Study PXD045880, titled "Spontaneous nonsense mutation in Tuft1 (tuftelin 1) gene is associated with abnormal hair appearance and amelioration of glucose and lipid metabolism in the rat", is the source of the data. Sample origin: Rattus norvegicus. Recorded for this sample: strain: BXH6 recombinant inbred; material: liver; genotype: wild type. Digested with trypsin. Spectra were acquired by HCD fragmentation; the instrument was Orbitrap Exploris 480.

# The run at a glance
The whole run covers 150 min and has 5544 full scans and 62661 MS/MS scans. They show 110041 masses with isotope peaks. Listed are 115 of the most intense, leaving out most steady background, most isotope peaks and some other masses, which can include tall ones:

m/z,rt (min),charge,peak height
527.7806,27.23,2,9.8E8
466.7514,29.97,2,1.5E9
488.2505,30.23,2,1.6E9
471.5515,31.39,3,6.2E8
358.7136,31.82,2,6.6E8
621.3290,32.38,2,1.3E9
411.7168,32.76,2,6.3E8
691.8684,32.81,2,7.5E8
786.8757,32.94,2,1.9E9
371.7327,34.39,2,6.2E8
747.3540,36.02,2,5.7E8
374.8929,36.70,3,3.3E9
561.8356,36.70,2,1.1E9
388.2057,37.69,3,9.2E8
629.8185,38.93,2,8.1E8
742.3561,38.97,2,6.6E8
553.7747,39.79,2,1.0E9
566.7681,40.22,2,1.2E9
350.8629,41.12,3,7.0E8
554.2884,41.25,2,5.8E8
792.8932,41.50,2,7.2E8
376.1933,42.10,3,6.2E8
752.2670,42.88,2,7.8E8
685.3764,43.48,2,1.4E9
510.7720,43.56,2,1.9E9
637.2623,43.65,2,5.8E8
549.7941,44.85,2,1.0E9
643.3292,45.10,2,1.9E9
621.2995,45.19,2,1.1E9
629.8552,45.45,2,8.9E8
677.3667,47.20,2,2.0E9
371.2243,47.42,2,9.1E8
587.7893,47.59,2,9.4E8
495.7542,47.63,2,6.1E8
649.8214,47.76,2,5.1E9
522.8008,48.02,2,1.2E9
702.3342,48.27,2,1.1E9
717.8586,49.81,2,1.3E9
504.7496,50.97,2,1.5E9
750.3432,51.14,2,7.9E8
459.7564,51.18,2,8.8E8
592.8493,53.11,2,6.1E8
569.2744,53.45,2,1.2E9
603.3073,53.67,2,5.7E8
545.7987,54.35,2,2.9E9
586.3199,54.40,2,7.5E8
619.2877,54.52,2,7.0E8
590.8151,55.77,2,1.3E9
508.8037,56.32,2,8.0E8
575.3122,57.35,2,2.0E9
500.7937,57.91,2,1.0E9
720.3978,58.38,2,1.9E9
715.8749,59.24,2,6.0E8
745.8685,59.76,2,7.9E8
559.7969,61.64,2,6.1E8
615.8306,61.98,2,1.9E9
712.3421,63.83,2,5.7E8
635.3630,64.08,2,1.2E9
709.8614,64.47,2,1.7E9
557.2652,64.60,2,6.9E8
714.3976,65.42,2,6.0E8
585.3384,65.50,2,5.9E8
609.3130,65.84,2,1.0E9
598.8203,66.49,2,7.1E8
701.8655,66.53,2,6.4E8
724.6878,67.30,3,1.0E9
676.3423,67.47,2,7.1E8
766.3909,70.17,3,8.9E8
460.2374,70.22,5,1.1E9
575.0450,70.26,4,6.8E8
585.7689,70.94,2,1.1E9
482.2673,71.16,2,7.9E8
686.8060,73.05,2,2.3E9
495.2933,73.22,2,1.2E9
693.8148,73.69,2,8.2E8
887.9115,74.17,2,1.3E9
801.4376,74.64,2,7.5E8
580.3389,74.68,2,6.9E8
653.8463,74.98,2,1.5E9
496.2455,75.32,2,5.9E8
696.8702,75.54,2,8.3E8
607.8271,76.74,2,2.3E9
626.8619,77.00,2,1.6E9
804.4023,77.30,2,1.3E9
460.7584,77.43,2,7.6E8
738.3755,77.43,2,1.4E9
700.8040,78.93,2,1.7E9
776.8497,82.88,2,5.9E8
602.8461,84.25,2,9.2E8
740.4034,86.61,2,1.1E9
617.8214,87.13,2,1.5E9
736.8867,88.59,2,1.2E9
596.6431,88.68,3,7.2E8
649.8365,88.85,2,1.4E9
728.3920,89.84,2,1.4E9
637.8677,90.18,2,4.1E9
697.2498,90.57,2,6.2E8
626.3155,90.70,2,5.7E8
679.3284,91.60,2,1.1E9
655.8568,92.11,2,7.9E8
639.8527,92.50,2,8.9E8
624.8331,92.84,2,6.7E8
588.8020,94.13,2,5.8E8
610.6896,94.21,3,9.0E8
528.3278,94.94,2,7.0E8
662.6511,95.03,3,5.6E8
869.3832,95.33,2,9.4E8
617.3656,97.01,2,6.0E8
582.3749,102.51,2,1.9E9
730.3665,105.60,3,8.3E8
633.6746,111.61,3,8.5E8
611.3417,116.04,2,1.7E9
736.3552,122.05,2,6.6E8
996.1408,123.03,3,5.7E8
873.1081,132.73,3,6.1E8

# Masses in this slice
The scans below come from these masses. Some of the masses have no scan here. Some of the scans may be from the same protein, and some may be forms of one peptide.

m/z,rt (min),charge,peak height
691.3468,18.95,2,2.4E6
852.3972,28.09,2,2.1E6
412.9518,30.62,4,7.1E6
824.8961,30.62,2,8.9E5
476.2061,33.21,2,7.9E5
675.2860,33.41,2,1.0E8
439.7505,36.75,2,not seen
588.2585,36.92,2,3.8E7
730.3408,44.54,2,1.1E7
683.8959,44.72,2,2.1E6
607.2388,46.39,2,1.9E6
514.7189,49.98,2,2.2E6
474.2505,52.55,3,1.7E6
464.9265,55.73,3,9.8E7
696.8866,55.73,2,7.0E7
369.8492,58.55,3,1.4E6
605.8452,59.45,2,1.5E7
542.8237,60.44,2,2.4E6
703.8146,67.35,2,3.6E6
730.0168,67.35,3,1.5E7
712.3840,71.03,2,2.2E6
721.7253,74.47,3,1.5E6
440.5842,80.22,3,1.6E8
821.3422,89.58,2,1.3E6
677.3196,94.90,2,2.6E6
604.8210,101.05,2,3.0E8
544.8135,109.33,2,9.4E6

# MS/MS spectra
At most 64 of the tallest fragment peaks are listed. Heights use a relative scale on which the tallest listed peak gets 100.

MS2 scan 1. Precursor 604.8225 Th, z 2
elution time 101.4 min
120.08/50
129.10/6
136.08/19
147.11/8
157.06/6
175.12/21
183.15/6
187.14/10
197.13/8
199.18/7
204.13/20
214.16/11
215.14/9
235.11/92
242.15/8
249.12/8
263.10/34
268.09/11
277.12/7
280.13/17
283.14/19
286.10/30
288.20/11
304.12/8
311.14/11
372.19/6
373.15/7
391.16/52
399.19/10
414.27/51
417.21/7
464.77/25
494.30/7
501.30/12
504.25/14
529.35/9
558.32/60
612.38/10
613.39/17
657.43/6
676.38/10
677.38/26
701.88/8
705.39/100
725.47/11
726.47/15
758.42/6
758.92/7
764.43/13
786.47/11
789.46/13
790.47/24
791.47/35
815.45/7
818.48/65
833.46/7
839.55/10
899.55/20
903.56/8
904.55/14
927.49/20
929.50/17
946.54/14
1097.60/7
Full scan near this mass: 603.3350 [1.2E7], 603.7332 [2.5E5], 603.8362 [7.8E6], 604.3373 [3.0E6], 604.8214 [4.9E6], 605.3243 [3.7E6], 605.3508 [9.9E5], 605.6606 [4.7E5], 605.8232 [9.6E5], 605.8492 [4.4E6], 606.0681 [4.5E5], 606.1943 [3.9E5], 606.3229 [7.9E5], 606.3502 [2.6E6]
Candidate sequences:
1. DFQLFGSPLGK, 99%
Protein: Serotransferrin (Tf, P12346)
Peak labels:
mz,ion
147.11,y1
204.13,y2
414.27,y4
501.30,y5
558.32,y6
705.39,y7
818.48,y8
946.54,y9
263.10,b2
391.16,b3
504.25,b4
129.10,y1-H2O
242.15,y5-H2O²⁺
929.50,y9-NH3
464.77,y9-H2O²⁺
373.15,b3-H2O
235.11,a2
120.08,Imm-F

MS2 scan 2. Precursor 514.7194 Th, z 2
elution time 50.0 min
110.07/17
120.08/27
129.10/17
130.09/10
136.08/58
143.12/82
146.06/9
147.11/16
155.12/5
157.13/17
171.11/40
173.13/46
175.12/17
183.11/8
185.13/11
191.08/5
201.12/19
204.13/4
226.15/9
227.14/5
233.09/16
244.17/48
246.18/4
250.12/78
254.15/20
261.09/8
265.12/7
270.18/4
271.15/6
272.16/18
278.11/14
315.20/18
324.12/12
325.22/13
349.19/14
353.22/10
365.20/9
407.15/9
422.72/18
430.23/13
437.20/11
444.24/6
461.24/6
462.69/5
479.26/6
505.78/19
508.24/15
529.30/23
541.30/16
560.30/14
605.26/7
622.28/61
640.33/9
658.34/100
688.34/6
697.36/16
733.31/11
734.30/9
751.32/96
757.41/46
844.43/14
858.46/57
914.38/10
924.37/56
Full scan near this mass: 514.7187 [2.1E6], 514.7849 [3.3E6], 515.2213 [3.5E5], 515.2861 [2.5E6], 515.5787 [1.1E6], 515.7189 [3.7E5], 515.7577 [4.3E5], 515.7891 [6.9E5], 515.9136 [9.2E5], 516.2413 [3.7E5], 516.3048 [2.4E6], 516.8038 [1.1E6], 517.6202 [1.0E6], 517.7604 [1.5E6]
Candidate sequences:
1. NYENALC[+45.9877]R, 99%
Protein: Cytochrome c oxidase assembly protein COX19 (RGD1305631_predicted, A6K1W4)
Peak labels:
mz,ion
175.12,y1
324.12,y2
437.20,y3
508.24,y4
622.28,y5
751.32,y6
914.38,y7
278.11,b2
407.15,b3
605.26,y5-NH3
733.31,y6-H2O
734.30,y6-NH3
261.09,b2-NH3
250.12,a2
136.08,Imm-Y

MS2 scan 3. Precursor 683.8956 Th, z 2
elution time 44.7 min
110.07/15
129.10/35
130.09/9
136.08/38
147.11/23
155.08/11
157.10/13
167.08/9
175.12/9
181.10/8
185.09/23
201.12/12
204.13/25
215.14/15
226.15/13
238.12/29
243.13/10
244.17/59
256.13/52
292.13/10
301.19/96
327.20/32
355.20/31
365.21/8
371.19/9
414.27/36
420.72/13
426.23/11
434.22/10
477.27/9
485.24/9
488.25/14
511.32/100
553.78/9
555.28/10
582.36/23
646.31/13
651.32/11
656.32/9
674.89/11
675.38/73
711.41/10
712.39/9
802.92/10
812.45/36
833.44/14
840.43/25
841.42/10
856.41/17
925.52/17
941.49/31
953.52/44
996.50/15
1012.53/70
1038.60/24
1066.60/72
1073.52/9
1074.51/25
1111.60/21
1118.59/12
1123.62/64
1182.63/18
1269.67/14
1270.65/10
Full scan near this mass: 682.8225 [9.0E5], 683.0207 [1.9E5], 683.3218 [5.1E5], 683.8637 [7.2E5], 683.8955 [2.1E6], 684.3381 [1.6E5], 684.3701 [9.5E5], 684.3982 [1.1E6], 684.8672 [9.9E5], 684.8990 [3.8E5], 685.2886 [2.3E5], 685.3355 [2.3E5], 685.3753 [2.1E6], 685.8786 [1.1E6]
Candidate sequences:
1. RAQELNQLLGPK, 99%
Protein: N-acyl-aromatic-L-amino acid amidohydrolase (carboxylate-forming) (Acy3, Q5M876)
Peak labels:
mz,ion
147.11,y1
244.17,y2
301.19,y3
414.27,y4
485.24,b4
840.43,b7
420.72,b7²⁺
953.52,b8
1066.60,b9
1123.62,b10
129.10,y1-H2O
130.09,y1-NH3
226.15,y2-H2O
925.52,a8
1038.60,a9
674.89,precursor-H2O²⁺
675.38,precursor-NH3²⁺
Probably mixed in: LEQYTNAIEGTK (2+, m/z 683.85): b2 243.13, b3 371.19, y4 434.22, y8 833.44, y9 996.50

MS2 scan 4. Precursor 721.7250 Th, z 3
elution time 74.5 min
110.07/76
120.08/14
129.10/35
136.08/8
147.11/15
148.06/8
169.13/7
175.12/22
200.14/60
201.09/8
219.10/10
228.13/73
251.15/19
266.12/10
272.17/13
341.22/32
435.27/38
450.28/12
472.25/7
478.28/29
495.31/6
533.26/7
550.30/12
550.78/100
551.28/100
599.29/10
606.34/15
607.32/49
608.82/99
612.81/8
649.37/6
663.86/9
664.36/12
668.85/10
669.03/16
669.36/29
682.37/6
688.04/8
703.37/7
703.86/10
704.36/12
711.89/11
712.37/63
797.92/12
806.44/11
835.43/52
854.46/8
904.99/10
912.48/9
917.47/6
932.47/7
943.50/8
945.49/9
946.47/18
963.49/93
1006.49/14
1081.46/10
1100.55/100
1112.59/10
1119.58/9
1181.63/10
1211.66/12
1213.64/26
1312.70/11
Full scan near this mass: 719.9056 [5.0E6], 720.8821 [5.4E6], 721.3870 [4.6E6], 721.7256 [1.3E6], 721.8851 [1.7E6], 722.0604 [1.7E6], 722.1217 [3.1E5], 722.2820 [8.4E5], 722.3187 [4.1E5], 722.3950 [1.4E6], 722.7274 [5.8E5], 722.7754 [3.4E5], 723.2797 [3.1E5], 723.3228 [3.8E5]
Candidate sequences:
1. TGPVTLHTQTAIHFAEQLAK, 90%
Protein: RNA 3'-terminal phosphate cyclase (Rtca, A0A8I6AF49)
Peak labels:
mz,ion
147.11,y1
806.44,y7
943.50,y8
472.25,y8²⁺
797.92,y14²⁺
854.46,y15²⁺
904.99,y16²⁺
669.03,y18³⁺
688.04,y19³⁺
129.10,y1-H2O
200.14,y2-H2O
228.13,a3
110.07,Imm-H
120.08,Imm-F
669.36,y18³⁺ isotope
Probably mixed in: NLLHQDAVDLFR (2+, m/z 720.88): y1 175.12, b3 341.22, y3 435.27, b4 478.28, y4 550.30, b5 606.34, y5 649.37, y7 835.43, y8 963.49, b9 1006.49, y9 1100.55, b10 1119.58, y10 1213.64

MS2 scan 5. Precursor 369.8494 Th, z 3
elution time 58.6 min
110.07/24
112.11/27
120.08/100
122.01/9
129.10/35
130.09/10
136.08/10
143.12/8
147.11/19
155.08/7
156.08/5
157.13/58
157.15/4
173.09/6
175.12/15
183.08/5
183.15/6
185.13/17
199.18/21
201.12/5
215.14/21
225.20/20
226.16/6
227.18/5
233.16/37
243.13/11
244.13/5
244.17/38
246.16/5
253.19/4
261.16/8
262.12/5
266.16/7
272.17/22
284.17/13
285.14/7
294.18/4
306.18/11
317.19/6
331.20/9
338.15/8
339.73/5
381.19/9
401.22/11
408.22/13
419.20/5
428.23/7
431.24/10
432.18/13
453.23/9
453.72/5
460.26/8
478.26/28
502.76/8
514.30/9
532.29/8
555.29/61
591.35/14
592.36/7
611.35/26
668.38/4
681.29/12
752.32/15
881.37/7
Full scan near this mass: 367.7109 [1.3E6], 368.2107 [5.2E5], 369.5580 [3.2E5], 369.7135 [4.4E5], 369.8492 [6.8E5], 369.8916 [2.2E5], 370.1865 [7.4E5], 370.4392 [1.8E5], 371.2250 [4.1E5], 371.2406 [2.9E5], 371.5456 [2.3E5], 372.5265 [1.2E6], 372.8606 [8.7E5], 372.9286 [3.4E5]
Candidate sequences:
1. LLEAC[+45.9877]TFHK, 99%
Protein: Serotransferrin (Tf, P12346)
Peak labels:
mz,ion
147.11,y1
284.17,y2
431.24,y3
532.29,y4
681.29,y5
752.32,y6
881.37,y7
227.18,b2
129.10,y1-H2O
130.09,y1-NH3
266.16,y2-H2O
432.18,y7-H2O²⁺
199.18,a2
110.07,Imm-H
120.08,Imm-F

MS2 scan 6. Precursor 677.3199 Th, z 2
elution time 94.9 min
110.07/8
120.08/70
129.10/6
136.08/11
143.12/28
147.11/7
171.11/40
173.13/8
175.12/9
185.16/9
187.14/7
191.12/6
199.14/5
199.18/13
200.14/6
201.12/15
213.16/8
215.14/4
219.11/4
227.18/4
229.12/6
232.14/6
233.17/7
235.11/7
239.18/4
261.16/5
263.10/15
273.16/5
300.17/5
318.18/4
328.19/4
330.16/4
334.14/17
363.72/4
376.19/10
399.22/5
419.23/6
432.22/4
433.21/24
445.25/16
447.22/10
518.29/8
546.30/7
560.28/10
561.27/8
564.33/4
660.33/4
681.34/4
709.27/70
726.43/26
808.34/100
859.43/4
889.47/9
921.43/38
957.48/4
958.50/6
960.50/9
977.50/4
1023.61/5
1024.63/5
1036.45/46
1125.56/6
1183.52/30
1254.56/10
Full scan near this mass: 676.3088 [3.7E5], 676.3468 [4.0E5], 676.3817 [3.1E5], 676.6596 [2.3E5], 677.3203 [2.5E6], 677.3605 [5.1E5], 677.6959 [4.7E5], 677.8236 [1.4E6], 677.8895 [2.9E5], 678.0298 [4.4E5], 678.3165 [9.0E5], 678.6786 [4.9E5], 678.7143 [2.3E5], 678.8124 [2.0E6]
Candidate sequences:
1. VAFDIVC[+45.9877]DNVGR, 99%
Protein: FAS-associated death domain protein (Fadd, Q8R2E7)
Peak labels:
mz,ion
175.12,y1
232.14,y2
445.25,y4
560.28,y5
709.27,y6
808.34,y7
921.43,y8
1036.45,y9
1183.52,y10
1254.56,y11
171.11,b2
318.18,b3
433.21,b4
546.30,b5
300.17,b3-H2O
143.12,a2
518.29,a5
185.16,int IV-CO
191.12,int AF-CO
201.12,int DI-CO
213.16,int IV
219.11,int AF
229.12,int DI
235.11,int FD-CO
263.10,int FD
328.19,int DIV
334.14,int AFD
376.19,int FDI
447.22,int AFDI
120.08,Imm-F

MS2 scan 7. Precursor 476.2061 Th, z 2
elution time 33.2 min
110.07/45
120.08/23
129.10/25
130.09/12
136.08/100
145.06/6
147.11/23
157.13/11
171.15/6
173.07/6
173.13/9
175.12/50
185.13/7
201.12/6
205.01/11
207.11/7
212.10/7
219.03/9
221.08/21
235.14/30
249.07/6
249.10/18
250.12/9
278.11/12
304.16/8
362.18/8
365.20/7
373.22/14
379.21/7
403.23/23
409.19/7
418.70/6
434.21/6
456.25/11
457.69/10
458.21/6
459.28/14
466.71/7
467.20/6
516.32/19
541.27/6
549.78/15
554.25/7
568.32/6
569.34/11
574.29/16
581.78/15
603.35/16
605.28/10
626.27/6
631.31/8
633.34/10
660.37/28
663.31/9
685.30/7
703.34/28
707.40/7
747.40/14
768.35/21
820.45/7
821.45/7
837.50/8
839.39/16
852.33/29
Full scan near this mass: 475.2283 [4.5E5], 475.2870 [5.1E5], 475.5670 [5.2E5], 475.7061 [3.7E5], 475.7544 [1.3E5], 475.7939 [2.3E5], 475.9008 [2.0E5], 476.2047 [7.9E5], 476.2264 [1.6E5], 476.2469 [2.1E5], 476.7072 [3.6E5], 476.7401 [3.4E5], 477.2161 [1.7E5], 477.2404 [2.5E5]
Candidate sequences:
1. VC[+45.9877]EDGINR, 95%
Protein: Alpha- and gamma-adaptin-binding protein p34 (Aagab, Q9R0Z7)
Peak labels:
mz,ion
175.12,y1
574.29,y5
703.34,y6
852.33,y7
249.07,b2
221.08,a2
467.20,precursor-H2O²⁺

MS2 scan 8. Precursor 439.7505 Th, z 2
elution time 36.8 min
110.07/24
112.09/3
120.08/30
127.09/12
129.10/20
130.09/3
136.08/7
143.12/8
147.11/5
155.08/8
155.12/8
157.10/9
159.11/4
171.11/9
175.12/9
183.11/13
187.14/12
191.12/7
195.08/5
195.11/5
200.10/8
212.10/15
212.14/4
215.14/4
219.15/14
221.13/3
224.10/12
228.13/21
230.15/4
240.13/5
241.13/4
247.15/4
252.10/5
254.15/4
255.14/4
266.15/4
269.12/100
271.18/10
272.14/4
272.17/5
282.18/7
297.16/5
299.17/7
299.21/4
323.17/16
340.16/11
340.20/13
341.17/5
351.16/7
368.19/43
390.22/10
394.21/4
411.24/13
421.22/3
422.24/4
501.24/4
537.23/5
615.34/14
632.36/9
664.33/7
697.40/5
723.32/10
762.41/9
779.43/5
Candidate sequences:
1. VFGFRPR, 90%
Protein: Proteasome assembly chaperone 1 (Psmg1, A6KPT1)
Peak labels:
mz,ion
175.12,y1
272.17,y2
632.36,y5
779.43,y6
390.22,y6²⁺
247.15,b2
255.14,y2-NH3
615.34,y5-NH3
762.41,y6-NH3
219.15,a2
112.09,Imm-R-NH3
120.08,Imm-F

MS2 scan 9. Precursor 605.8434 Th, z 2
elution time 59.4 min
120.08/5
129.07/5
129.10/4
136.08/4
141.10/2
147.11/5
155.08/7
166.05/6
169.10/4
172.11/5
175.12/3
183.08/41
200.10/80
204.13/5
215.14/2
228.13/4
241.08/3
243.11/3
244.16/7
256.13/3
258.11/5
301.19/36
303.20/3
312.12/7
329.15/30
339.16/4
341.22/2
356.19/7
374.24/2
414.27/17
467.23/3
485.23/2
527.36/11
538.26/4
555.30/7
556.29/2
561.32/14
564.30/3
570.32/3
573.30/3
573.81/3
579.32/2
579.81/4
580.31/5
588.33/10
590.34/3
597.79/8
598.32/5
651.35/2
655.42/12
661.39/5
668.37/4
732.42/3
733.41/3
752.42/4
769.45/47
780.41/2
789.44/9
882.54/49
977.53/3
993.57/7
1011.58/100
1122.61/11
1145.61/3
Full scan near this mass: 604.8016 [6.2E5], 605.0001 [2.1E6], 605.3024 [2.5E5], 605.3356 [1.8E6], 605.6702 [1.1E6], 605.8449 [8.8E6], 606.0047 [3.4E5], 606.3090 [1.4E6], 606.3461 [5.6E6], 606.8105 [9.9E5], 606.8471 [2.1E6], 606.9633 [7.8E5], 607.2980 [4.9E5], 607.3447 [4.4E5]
Relative to scan 3, the neutral mass is about 156.10 Da lighter. Shared peaks include that scan's y1, y2, y3 and y4. Shifted by that mass: scan 3's b4 to 329.15 (b3 here).
Candidate sequences:
1. AQELNQLLGPK, 99%
Protein: N-acyl-aromatic-L-amino acid amidohydrolase (carboxylate-forming) (Acy3, Q5M876)
Peak labels:
mz,ion
147.11,y1
244.16,y2
301.19,y3
414.27,y4
527.36,y5
655.42,y6
769.45,y7
882.54,y8
1011.58,y9
570.32,y10²⁺
200.10,b2
329.15,b3
129.10,y1-H2O
752.42,y7-NH3
993.57,y9-H2O
1122.61,y10-NH3
561.32,y10-H2O²⁺
183.08,b2-NH3
312.12,b3-NH3
538.26,b5-H2O
172.11,a2
155.08,int GP
228.13,int LN
243.11,int NQ
258.11,int QE
356.19,int LNQ
485.23,int QELN

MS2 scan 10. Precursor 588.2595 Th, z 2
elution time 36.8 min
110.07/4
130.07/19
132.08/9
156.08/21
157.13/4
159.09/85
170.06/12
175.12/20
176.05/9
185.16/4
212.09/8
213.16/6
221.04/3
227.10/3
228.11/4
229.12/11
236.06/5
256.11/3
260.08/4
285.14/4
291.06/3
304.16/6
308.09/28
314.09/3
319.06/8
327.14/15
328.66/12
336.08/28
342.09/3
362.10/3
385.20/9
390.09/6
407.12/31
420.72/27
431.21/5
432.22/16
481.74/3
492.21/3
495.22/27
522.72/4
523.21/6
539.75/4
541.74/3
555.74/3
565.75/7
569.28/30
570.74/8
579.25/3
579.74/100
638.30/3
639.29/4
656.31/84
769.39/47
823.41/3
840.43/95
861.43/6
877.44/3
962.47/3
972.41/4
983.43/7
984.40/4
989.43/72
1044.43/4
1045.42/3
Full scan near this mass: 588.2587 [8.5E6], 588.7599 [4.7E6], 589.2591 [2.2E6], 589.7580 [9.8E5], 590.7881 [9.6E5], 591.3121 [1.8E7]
Candidate sequences:
1. WC[+45.9877]ALSHQER, 99%
Protein: Serotransferrin (Tf, P12346)
Peak labels:
mz,ion
175.12,y1
304.16,y2
432.22,y3
569.28,y4
285.14,y4²⁺
656.31,y5
328.66,y5²⁺
769.39,y6
385.20,y6²⁺
840.43,y7
420.72,y7²⁺
989.43,y8
495.22,y8²⁺
336.08,b2
407.12,b3
638.30,y5-H2O
639.29,y5-NH3
823.41,y7-NH3
308.09,a2
579.25,precursor-H2O²⁺
579.74,precursor-NH3²⁺
221.04,int C[+45.9877]A
110.07,Imm-H
159.09,Imm-W

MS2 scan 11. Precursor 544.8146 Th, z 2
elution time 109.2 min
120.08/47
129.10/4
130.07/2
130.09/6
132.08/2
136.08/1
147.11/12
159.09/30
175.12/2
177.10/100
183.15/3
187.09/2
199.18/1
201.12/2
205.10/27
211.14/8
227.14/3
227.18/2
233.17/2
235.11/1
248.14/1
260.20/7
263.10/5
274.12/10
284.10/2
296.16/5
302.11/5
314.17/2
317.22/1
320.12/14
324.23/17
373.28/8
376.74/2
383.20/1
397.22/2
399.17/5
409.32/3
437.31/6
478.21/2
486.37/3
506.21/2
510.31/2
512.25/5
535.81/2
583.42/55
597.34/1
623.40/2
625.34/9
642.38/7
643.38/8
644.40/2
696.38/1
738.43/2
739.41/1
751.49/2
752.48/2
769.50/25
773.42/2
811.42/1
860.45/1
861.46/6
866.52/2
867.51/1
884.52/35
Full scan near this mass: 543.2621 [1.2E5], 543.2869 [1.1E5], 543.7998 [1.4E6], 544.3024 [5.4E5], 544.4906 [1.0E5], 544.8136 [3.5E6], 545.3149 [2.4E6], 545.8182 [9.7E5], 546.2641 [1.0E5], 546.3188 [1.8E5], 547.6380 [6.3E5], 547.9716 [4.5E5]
Candidate sequences:
1. GFDWPLLIK, 99%
Protein: Beta-glucuronidase (Gusb, P06760)
Peak labels:
mz,ion
147.11,y1
260.20,y2
373.28,y3
486.37,y4
583.42,y5
769.50,y6
884.52,y7
205.10,b2
320.12,b3
506.21,b4
129.10,y1-H2O
130.09,y1-NH3
376.74,y6-NH3²⁺
867.51,y7-NH3
187.09,b2-H2O
302.11,b3-H2O
811.42,b7-H2O
177.10,a2
478.21,a4
535.81,precursor-H2O²⁺
183.15,int PL-CO
199.18,int LL-CO
211.14,int PL
227.18,int LL
235.11,int FD-CO
263.10,int FD
324.23,int PLL
397.22,int WPL
399.17,int DWP
437.31,int PLLI
510.31,int WPLL
120.08,Imm-F
159.09,Imm-W

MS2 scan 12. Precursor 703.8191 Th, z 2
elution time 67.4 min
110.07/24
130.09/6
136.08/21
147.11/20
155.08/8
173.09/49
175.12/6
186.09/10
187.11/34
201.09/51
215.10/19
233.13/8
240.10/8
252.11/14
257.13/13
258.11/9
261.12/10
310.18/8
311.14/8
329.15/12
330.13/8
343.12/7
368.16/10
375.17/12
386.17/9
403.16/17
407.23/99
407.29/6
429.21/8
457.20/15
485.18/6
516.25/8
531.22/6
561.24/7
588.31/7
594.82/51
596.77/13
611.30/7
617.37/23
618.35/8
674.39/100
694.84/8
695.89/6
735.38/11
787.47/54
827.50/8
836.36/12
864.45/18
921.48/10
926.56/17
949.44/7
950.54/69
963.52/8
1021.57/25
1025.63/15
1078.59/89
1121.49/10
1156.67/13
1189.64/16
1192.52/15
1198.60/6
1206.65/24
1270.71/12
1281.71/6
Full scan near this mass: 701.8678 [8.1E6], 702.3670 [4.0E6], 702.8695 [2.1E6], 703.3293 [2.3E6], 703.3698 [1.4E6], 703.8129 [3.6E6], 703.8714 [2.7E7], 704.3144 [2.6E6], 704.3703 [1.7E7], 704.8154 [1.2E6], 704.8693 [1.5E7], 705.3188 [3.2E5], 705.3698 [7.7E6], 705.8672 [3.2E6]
Candidate sequences:
1. DVAGDIFHQQC[+45.9877]K, 90%
Protein: Glucose-6-phosphate 1-dehydrogenase (G6pdx, P05370)
Peak labels:
mz,ion
147.11,y1
836.36,y6
949.44,y7
1121.49,y9
561.24,y9²⁺
1192.52,y10
596.77,y10²⁺
215.10,b2
130.09,y1-NH3
187.11,a2
110.07,Imm-H
Probably mixed in: HNMVVISPILER (2+, m/z 704.40): y1 175.12, b2 252.11, y7 827.50, y8 926.56, y10 1156.67, y11 1270.71

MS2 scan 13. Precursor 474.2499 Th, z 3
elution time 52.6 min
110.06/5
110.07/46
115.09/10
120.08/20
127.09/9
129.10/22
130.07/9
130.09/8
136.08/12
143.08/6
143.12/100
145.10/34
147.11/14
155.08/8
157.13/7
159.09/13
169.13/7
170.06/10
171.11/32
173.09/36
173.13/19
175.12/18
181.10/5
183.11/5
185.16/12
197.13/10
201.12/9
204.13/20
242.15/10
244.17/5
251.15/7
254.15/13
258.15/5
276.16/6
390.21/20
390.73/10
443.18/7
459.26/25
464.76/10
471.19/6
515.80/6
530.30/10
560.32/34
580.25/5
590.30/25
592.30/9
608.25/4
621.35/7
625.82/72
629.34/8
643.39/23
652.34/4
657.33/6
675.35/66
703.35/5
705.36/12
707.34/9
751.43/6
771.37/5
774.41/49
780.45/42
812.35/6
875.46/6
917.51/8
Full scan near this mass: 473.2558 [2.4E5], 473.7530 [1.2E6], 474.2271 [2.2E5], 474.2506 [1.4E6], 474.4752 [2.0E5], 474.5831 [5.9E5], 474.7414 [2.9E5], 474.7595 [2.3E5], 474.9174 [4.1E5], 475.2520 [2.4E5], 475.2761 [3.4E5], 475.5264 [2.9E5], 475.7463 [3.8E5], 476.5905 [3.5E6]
Candidate sequences:
1. GLAC[+45.9877]LHHLQNLR, 99%
Protein: Distal membrane-arm assembly complex protein 2 (Dmac2, Q5I0I4)
Peak labels:
mz,ion
175.12,y1
530.30,y4
643.39,y5
780.45,y6
390.73,y6²⁺
917.51,y7
459.26,y7²⁺
515.80,y8²⁺
590.30,y9²⁺
625.82,y10²⁺
171.11,b2
242.15,b3
143.12,a2
251.15,int LH
471.19,int AC[+45.9877]LH
110.07,Imm-H

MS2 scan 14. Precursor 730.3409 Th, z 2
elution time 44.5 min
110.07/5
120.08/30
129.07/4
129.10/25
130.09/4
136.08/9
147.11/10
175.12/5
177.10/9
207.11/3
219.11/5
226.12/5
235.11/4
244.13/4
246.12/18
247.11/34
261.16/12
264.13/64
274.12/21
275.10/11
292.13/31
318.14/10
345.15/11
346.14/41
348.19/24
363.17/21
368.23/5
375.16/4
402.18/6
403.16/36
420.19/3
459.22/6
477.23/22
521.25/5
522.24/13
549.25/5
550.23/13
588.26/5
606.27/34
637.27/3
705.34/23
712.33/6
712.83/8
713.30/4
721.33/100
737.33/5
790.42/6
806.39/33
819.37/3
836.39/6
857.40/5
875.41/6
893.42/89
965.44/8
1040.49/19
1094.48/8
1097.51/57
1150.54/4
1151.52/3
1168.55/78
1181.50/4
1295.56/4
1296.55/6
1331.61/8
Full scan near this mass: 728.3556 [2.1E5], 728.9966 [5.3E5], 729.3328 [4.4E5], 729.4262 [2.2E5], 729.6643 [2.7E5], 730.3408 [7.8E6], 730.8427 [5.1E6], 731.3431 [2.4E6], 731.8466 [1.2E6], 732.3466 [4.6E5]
Candidate sequences:
1. QYAGFSTVEESNK, 99%
Protein: Methylmalonyl-CoA mutase, mitochondrial (Mmut, D3ZKG1)
Peak labels:
mz,ion
147.11,y1
261.16,y2
348.19,y3
477.23,y4
606.27,y5
705.34,y6
806.39,y7
893.42,y8
1040.49,y9
1097.51,y10
1168.55,y11
1331.61,y12
292.13,b2
363.17,b3
420.19,b4
129.10,y1-H2O
130.09,y1-NH3
244.13,y2-NH3
459.22,y4-H2O
588.26,y5-H2O
875.41,y8-H2O
1150.54,y11-H2O
1151.52,y11-NH3
274.12,b2-H2O
275.10,b2-NH3
345.15,b3-H2O
346.14,b3-NH3
402.18,b4-H2O
403.16,b4-NH3
549.25,b5-H2O
550.23,b5-NH3
637.27,b6-NH3
737.33,b7-H2O
836.39,b8-H2O
965.44,b9-H2O
1094.48,b10-H2O
1181.50,b11-H2O
1295.56,b12-H2O
264.13,a2
721.33,precursor-H2O²⁺
129.07,int AG
207.11,int YA-CO
235.11,int YA
120.08,Imm-F
136.08,Imm-Y

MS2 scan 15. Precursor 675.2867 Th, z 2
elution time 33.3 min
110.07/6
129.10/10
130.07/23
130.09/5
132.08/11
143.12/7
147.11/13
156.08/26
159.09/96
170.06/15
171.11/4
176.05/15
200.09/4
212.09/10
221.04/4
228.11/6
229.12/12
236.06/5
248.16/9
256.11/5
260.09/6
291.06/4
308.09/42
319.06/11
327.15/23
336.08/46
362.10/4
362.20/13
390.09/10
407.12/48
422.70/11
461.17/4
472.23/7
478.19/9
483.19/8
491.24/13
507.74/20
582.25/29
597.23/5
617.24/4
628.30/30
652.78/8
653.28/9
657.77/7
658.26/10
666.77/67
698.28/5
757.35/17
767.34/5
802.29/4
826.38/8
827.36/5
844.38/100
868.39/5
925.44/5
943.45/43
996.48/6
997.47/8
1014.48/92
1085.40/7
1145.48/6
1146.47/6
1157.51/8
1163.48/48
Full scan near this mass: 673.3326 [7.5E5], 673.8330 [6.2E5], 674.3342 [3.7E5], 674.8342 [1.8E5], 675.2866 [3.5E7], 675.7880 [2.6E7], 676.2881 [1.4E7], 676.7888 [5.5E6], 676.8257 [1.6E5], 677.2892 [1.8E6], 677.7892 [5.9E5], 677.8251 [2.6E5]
Candidate sequences:
1. WC[+45.9877]AVSEHENTK, 99%
Protein: Serotransferrin (Tf, P12346)
Peak labels:
mz,ion
147.11,y1
248.16,y2
362.20,y3
491.24,y4
628.30,y5
757.35,y6
844.38,y7
422.70,y7²⁺
943.45,y8
472.23,y8²⁺
1014.48,y9
507.74,y9²⁺
1163.48,y10
582.25,y10²⁺
336.08,b2
407.12,b3
129.10,y1-H2O
130.09,y1-NH3
826.38,y7-H2O
925.44,y8-H2O
996.48,y9-H2O
1145.48,y10-H2O
308.09,a2
666.77,precursor-NH3²⁺
143.12,int AV-CO
171.11,int AV
221.04,int C[+45.9877]A
483.19,int SEHE
110.07,Imm-H
159.09,Imm-W
1146.47,y10-H2O isotope

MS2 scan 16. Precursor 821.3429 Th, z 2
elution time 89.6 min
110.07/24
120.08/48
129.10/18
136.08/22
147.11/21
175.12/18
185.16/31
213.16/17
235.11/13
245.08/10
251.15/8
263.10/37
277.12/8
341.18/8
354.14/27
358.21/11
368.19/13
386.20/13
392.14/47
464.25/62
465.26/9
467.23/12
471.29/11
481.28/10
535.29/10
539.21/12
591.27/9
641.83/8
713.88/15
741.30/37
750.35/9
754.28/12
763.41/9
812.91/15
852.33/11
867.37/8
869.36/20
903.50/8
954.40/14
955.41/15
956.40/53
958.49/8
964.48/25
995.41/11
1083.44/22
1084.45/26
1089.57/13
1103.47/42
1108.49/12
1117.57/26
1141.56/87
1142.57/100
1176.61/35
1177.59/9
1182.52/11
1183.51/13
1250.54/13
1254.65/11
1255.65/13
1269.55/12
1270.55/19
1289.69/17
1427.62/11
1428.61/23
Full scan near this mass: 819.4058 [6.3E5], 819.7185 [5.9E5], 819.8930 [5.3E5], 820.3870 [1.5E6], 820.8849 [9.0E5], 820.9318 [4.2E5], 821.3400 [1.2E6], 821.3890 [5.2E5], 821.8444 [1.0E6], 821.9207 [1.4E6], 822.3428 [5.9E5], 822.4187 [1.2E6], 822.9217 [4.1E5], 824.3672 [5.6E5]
Candidate sequences:
1. FDEFFSQGC[+45.9877]APGYK, 99%
Protein: Serotransferrin (Tf, P12346)
Peak labels:
mz,ion
147.11,y1
464.25,y4
535.29,y5
741.30,y7
869.36,y8
956.40,y9
1103.47,y10
1250.54,y11
263.10,b2
392.14,b3
539.21,b4
129.10,y1-H2O
852.33,y8-NH3
235.11,a2
120.08,Imm-F
136.08,Imm-Y

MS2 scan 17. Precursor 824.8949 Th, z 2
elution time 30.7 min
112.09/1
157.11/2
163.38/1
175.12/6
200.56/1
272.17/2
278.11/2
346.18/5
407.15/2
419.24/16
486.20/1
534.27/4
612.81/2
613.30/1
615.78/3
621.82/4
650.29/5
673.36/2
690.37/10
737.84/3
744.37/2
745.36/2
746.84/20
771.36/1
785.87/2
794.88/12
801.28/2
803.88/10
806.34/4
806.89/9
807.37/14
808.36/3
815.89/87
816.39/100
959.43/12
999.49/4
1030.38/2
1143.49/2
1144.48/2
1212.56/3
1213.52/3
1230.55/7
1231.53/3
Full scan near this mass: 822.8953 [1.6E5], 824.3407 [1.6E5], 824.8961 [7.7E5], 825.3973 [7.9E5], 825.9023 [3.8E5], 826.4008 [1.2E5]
Candidate sequences:
1. GYGESRPPDRDFPR, 99%
Protein: Biphenyl hydrolase like (Bphl, F7FBS0)
Peak labels:
mz,ion
175.12,y1
272.17,y2
419.24,y3
534.27,y4
690.37,y5
999.49,y8
621.82,y10²⁺
278.11,b3
407.15,b4
650.29,b6
959.43,b9
1230.55,b11
615.78,b11²⁺
737.84,b13²⁺
157.11,y1-H2O
612.81,y10-H2O²⁺
613.30,y10-NH3²⁺
1212.56,b11-H2O
1213.52,b11-NH3
815.89,precursor-H2O²⁺
816.39,precursor-NH3²⁺
112.09,Imm-R-NH3

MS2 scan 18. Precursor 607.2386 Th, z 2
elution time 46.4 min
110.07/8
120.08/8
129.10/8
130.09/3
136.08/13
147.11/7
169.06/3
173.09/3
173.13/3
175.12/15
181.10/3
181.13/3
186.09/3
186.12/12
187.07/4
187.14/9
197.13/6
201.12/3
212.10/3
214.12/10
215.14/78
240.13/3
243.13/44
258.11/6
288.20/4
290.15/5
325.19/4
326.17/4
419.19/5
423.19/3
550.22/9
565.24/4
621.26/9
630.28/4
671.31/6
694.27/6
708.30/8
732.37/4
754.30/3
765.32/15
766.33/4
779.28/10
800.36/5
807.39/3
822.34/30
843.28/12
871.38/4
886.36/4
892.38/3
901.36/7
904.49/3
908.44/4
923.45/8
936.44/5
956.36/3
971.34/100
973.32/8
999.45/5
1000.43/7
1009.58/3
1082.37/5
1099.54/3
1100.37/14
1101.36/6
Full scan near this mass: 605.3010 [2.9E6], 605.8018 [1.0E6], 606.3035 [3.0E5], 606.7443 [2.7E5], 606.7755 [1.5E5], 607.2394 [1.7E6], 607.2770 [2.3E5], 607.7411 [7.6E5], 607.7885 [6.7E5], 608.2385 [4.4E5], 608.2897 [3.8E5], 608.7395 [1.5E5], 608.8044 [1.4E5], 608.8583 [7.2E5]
Candidate sequences:
1. LEC[+45.9877]GGSAMEDR, 99%
Protein: Retinaldehyde dehydrogenase 3 (Aldh1a3, Q8K4D8)
Peak labels:
mz,ion
175.12,y1
290.15,y2
419.19,y3
621.26,y5
708.30,y6
765.32,y7
822.34,y8
971.34,y9
1100.37,y10
243.13,b2
1082.37,y10-H2O
215.14,a2

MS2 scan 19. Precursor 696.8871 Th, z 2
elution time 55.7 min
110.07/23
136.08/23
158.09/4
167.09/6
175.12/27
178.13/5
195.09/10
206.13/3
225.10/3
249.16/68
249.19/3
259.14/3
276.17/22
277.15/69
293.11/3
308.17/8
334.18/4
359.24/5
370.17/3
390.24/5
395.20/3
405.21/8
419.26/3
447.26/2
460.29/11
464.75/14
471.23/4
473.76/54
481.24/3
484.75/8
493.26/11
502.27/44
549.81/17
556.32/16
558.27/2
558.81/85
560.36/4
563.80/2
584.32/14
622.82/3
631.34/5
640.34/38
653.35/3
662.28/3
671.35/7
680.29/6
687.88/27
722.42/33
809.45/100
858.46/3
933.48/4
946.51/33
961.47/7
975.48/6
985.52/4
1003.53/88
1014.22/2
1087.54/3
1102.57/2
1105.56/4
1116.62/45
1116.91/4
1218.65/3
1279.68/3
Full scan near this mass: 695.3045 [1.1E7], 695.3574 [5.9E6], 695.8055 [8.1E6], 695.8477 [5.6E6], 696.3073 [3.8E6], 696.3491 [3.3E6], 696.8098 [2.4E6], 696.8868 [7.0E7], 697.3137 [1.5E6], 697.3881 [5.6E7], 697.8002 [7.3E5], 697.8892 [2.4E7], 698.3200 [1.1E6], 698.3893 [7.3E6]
Candidate sequences:
1. LYLGHSYVTAIR, 99%
Protein: Serotransferrin (Tf, P12346)
Peak labels:
mz,ion
175.12,y1
359.24,y3
460.29,y4
722.42,y6
809.45,y7
946.51,y8
473.76,y8²⁺
1003.53,y9
502.27,y9²⁺
1116.62,y10
558.81,y10²⁺
1279.68,y11
640.34,y11²⁺
277.15,b2
390.24,b3
447.26,b4
584.32,b5
671.35,b6
933.48,b8
1105.56,b10
1218.65,b11
158.09,y1-NH3
464.75,y8-H2O²⁺
985.52,y9-H2O
493.26,y9-H2O²⁺
549.81,y10-H2O²⁺
249.16,a2
419.26,a4
556.32,a5
687.88,precursor-H2O²⁺
167.09,int GH-CO
195.09,int GH
225.10,int HS
308.17,int LGH
334.18,int YLG
395.20,int LGHS
471.23,int YLGH
110.07,Imm-H
136.08,Imm-Y

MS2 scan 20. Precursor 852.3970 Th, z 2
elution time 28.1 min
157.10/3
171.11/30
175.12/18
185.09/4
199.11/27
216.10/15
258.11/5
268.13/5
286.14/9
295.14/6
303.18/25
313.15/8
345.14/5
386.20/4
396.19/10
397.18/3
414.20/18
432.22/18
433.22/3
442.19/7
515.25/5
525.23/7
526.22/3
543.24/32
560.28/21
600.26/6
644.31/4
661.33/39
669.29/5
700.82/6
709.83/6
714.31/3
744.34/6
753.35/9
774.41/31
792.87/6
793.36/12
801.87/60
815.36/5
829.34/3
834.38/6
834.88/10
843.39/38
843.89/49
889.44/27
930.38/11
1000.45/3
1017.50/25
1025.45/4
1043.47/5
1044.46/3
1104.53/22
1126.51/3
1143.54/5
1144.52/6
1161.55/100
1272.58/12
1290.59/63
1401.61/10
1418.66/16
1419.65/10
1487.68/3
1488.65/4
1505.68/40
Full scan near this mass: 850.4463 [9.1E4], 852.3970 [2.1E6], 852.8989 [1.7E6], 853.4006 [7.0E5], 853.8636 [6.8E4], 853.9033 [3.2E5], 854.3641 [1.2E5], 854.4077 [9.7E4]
Candidate sequences:
1. TPSQEGSQDLTQEQR, 99%
Protein: Peroxisomal ATPase PEX1 (Pex1, D3ZZB2)
Peak labels:
mz,ion
175.12,y1
303.18,y2
432.22,y3
560.28,y4
661.33,y5
774.41,y6
889.44,y7
1017.50,y8
1104.53,y9
1161.55,y10
1290.59,y11
1418.66,y12
709.83,y12²⁺
1505.68,y13
753.35,y13²⁺
801.87,y14²⁺
199.11,b2
286.14,b3
414.20,b4
543.24,b5
600.26,b6
815.36,b8
930.38,b9
1043.47,b10
1144.52,b11
1272.58,b12
1401.61,b13
644.31,y5-NH3
1143.54,y10-H2O
700.82,y12-H2O²⁺
1487.68,y13-H2O
1488.65,y13-NH3
744.34,y13-H2O²⁺
792.87,y14-H2O²⁺
793.36,y14-NH3²⁺
268.13,b3-H2O
396.19,b4-H2O
397.18,b4-NH3
525.23,b5-H2O
669.29,b7-H2O
1025.45,b10-H2O
1126.51,b11-H2O
171.11,a2
386.20,a4
515.25,a5
843.39,precursor-H2O²⁺
843.89,precursor-NH3²⁺
157.10,int PS-CO
185.09,int PS
216.10,int SQ
258.11,int QE
295.14,int PSQ-H2O
313.15,int PSQ
345.14,int SQE
442.19,int PSQE

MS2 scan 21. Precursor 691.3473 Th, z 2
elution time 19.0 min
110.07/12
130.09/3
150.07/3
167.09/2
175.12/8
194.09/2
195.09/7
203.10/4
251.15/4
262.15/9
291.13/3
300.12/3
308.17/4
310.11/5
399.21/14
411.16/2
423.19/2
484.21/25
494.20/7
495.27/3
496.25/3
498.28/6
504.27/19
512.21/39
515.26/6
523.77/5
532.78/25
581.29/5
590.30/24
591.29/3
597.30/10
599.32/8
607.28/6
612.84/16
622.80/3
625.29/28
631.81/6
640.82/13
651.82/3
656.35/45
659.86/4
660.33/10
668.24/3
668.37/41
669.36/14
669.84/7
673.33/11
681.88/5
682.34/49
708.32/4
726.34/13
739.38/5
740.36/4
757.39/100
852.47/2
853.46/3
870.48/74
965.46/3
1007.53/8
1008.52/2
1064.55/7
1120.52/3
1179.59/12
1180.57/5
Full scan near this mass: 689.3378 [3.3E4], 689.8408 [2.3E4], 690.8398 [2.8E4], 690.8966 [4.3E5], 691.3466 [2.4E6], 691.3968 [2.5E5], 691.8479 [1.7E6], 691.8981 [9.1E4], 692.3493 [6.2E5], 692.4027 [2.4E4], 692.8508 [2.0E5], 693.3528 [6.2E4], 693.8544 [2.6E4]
Candidate sequences:
1. TTDGHLTGTVHSR, 99%
Protein: N-acyl-aromatic-L-amino acid amidohydrolase (carboxylate-forming) (Acy3, Q5M876)
Peak labels:
mz,ion
175.12,y1
262.15,y2
399.21,y3
498.28,y4
599.32,y5
656.35,y6
757.39,y7
870.48,y8
1007.53,y9
504.27,y9²⁺
1064.55,y10
532.78,y10²⁺
1179.59,y11
590.30,y11²⁺
640.82,y12²⁺
203.10,b2
512.21,b5
625.29,b6
726.34,b7
739.38,y7-H2O
852.47,y8-H2O
853.46,y8-NH3
495.27,y9-H2O²⁺
523.77,y10-H2O²⁺
581.29,y11-H2O²⁺
631.81,y12-H2O²⁺
300.12,b3-H2O
494.20,b5-H2O
607.28,b6-H2O
708.32,b7-H2O
965.46,b10-H2O
484.21,a5
597.30,a6
682.34,precursor-H2O²⁺
167.09,int GH-CO
195.09,int GH
251.15,int HL
308.17,int GHL
310.11,int DGH
411.16,int TDGH
423.19,int DGHL
110.07,Imm-H

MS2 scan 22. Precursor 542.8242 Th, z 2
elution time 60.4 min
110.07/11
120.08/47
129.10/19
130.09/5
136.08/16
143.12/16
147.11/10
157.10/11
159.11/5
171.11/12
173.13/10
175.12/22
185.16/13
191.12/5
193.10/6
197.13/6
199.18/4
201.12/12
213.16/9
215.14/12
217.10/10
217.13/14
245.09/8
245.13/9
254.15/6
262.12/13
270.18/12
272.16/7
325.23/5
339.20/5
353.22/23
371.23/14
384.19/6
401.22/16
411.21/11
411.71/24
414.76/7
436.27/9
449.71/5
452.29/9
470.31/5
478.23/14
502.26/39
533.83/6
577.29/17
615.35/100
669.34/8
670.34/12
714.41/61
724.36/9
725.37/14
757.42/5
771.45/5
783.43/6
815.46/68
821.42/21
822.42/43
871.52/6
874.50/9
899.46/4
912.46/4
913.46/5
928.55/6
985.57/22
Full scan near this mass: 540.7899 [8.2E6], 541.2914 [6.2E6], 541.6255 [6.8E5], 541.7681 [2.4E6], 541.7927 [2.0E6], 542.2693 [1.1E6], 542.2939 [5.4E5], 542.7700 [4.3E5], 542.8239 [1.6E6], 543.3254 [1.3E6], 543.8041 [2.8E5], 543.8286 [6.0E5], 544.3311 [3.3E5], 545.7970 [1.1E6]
Candidate sequences:
1. VGLTVITPER, 99%
Protein: Arf-GAP with dual PH domain-containing protein 2 (Adap2, Q9JK15)
Peak labels:
mz,ion
175.12,y1
401.22,y3
502.26,y4
615.35,y5
714.41,y6
815.46,y7
928.55,y8
985.57,y9
157.10,b2
270.18,b3
371.23,b4
384.19,y3-NH3
353.22,b4-H2O
452.29,b5-H2O
129.10,a2
143.12,int GL-CO
171.11,int GL
173.13,int TV-CO
185.16,int VI-CO
197.13,int LT-H2O
201.12,int TV
213.16,int VI
215.14,int LT
254.15,int GLT-H2O
272.16,int GLT
Probably mixed in: FNPFVTSDR (2+, m/z 541.77): b2 262.12, y4 478.23, y5 577.29, y6 724.36, y7 821.42

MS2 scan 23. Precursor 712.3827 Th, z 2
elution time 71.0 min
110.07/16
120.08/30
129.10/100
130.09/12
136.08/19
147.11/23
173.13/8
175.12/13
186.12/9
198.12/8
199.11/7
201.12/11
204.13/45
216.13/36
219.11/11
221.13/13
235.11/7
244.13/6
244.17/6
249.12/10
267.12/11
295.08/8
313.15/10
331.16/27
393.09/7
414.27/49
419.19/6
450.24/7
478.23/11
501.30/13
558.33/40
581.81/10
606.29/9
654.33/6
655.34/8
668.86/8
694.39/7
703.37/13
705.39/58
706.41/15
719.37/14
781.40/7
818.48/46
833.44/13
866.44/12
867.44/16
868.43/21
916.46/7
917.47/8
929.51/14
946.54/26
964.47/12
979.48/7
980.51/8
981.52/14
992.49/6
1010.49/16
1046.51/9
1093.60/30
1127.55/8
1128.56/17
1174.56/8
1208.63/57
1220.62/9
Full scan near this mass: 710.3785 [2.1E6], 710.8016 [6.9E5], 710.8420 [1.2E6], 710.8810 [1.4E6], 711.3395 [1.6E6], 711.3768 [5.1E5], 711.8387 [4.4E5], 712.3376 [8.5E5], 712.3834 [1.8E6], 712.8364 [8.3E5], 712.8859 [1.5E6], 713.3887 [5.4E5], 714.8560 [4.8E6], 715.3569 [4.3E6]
Relative to scan 1, the neutral mass is about 215.12 Da heavier. The peaks in common include that scan's y1, y2, y4, y5, y6, y7, y8 and y9. Moved by the same mass: scan 1's b2 to 478.23 (b4 here), b3 to 606.29 (b5 here), b4 to 719.37 (b6 here).
Candidate sequences:
1. SKDFQLFGSPLGK, 99%
Protein: Serotransferrin (Tf, P12346)
Peak labels:
mz,ion
147.11,y1
204.13,y2
414.27,y4
501.30,y5
558.33,y6
705.39,y7
818.48,y8
946.54,y9
1093.60,y10
1208.63,y11
668.86,y12²⁺
216.13,b2
331.16,b3
478.23,b4
606.29,b5
719.37,b6
866.44,b7
1010.49,b9
1220.62,b11
129.10,y1-H2O
130.09,y1-NH3
186.12,y2-H2O
929.51,y9-NH3
198.12,b2-H2O
199.11,b2-NH3
313.15,b3-H2O
992.49,b9-H2O
450.24,a4
244.13,int KD
120.08,Imm-F

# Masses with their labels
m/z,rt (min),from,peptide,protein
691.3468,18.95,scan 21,TTDGHLTGTVHSR,Acy3
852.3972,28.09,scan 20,TPSQEGSQDLTQEQR,Pex1
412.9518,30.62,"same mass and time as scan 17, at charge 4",GYGESRPPDRDFPR,Bphl
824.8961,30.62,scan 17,GYGESRPPDRDFPR,Bphl
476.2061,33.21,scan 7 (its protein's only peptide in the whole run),VC[+45.9877]EDGINR,Aagab (rests on one peptide)
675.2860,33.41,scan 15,WC[+45.9877]AVSEHENTK,Tf
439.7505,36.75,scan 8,VFGFRPR,Psmg1
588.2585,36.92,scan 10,WC[+45.9877]ALSHQER,Tf
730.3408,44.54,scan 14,QYAGFSTVEESNK,Mmut
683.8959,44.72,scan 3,RAQELNQLLGPK,Acy3
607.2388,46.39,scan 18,LEC[+45.9877]GGSAMEDR,Aldh1a3
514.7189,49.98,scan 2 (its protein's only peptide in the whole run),NYENALC[+45.9877]R,Cytochrome c oxidase assembly protein COX19 (A6K1W4) (rests on one peptide)
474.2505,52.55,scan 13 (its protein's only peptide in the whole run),GLAC[+45.9877]LHHLQNLR,Dmac2 (rests on one peptide)
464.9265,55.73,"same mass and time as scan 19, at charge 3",LYLGHSYVTAIR,Tf
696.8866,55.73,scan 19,LYLGHSYVTAIR,Tf
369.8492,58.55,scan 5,LLEAC[+45.9877]TFHK,Tf
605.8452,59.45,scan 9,AQELNQLLGPK,Acy3
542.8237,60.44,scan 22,VGLTVITPER,Adap2
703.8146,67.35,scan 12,DVAGDIFHQQC[+45.9877]K,G6pdx
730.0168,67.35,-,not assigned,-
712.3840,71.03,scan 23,SKDFQLFGSPLGK,Tf
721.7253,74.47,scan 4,TGPVTLHTQTAIHFAEQLAK,Rtca
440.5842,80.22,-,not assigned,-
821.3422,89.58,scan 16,FDEFFSQGC[+45.9877]APGYK,Tf
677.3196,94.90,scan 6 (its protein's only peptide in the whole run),VAFDIVC[+45.9877]DNVGR,Fadd (rests on one peptide)
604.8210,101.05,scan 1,DFQLFGSPLGK,Tf
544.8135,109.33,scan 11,GFDWPLLIK,Gusb

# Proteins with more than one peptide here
- Scans 1, 5, 10, 15, 16, 19 and 23: 7 peptides of Serotransferrin (Tf, P12346). These scans cover residues 27-37, 298-310, 332-343, 362-370, 497-510 and 689-697 of its 698 residues.
- Scans 3, 9 and 21: 3 peptides of N-acyl-aromatic-L-amino acid amidohydrolase (carboxylate-forming) (Acy3, Q5M876). These scans cover residues 92-103 and 234-246 of its 319 residues.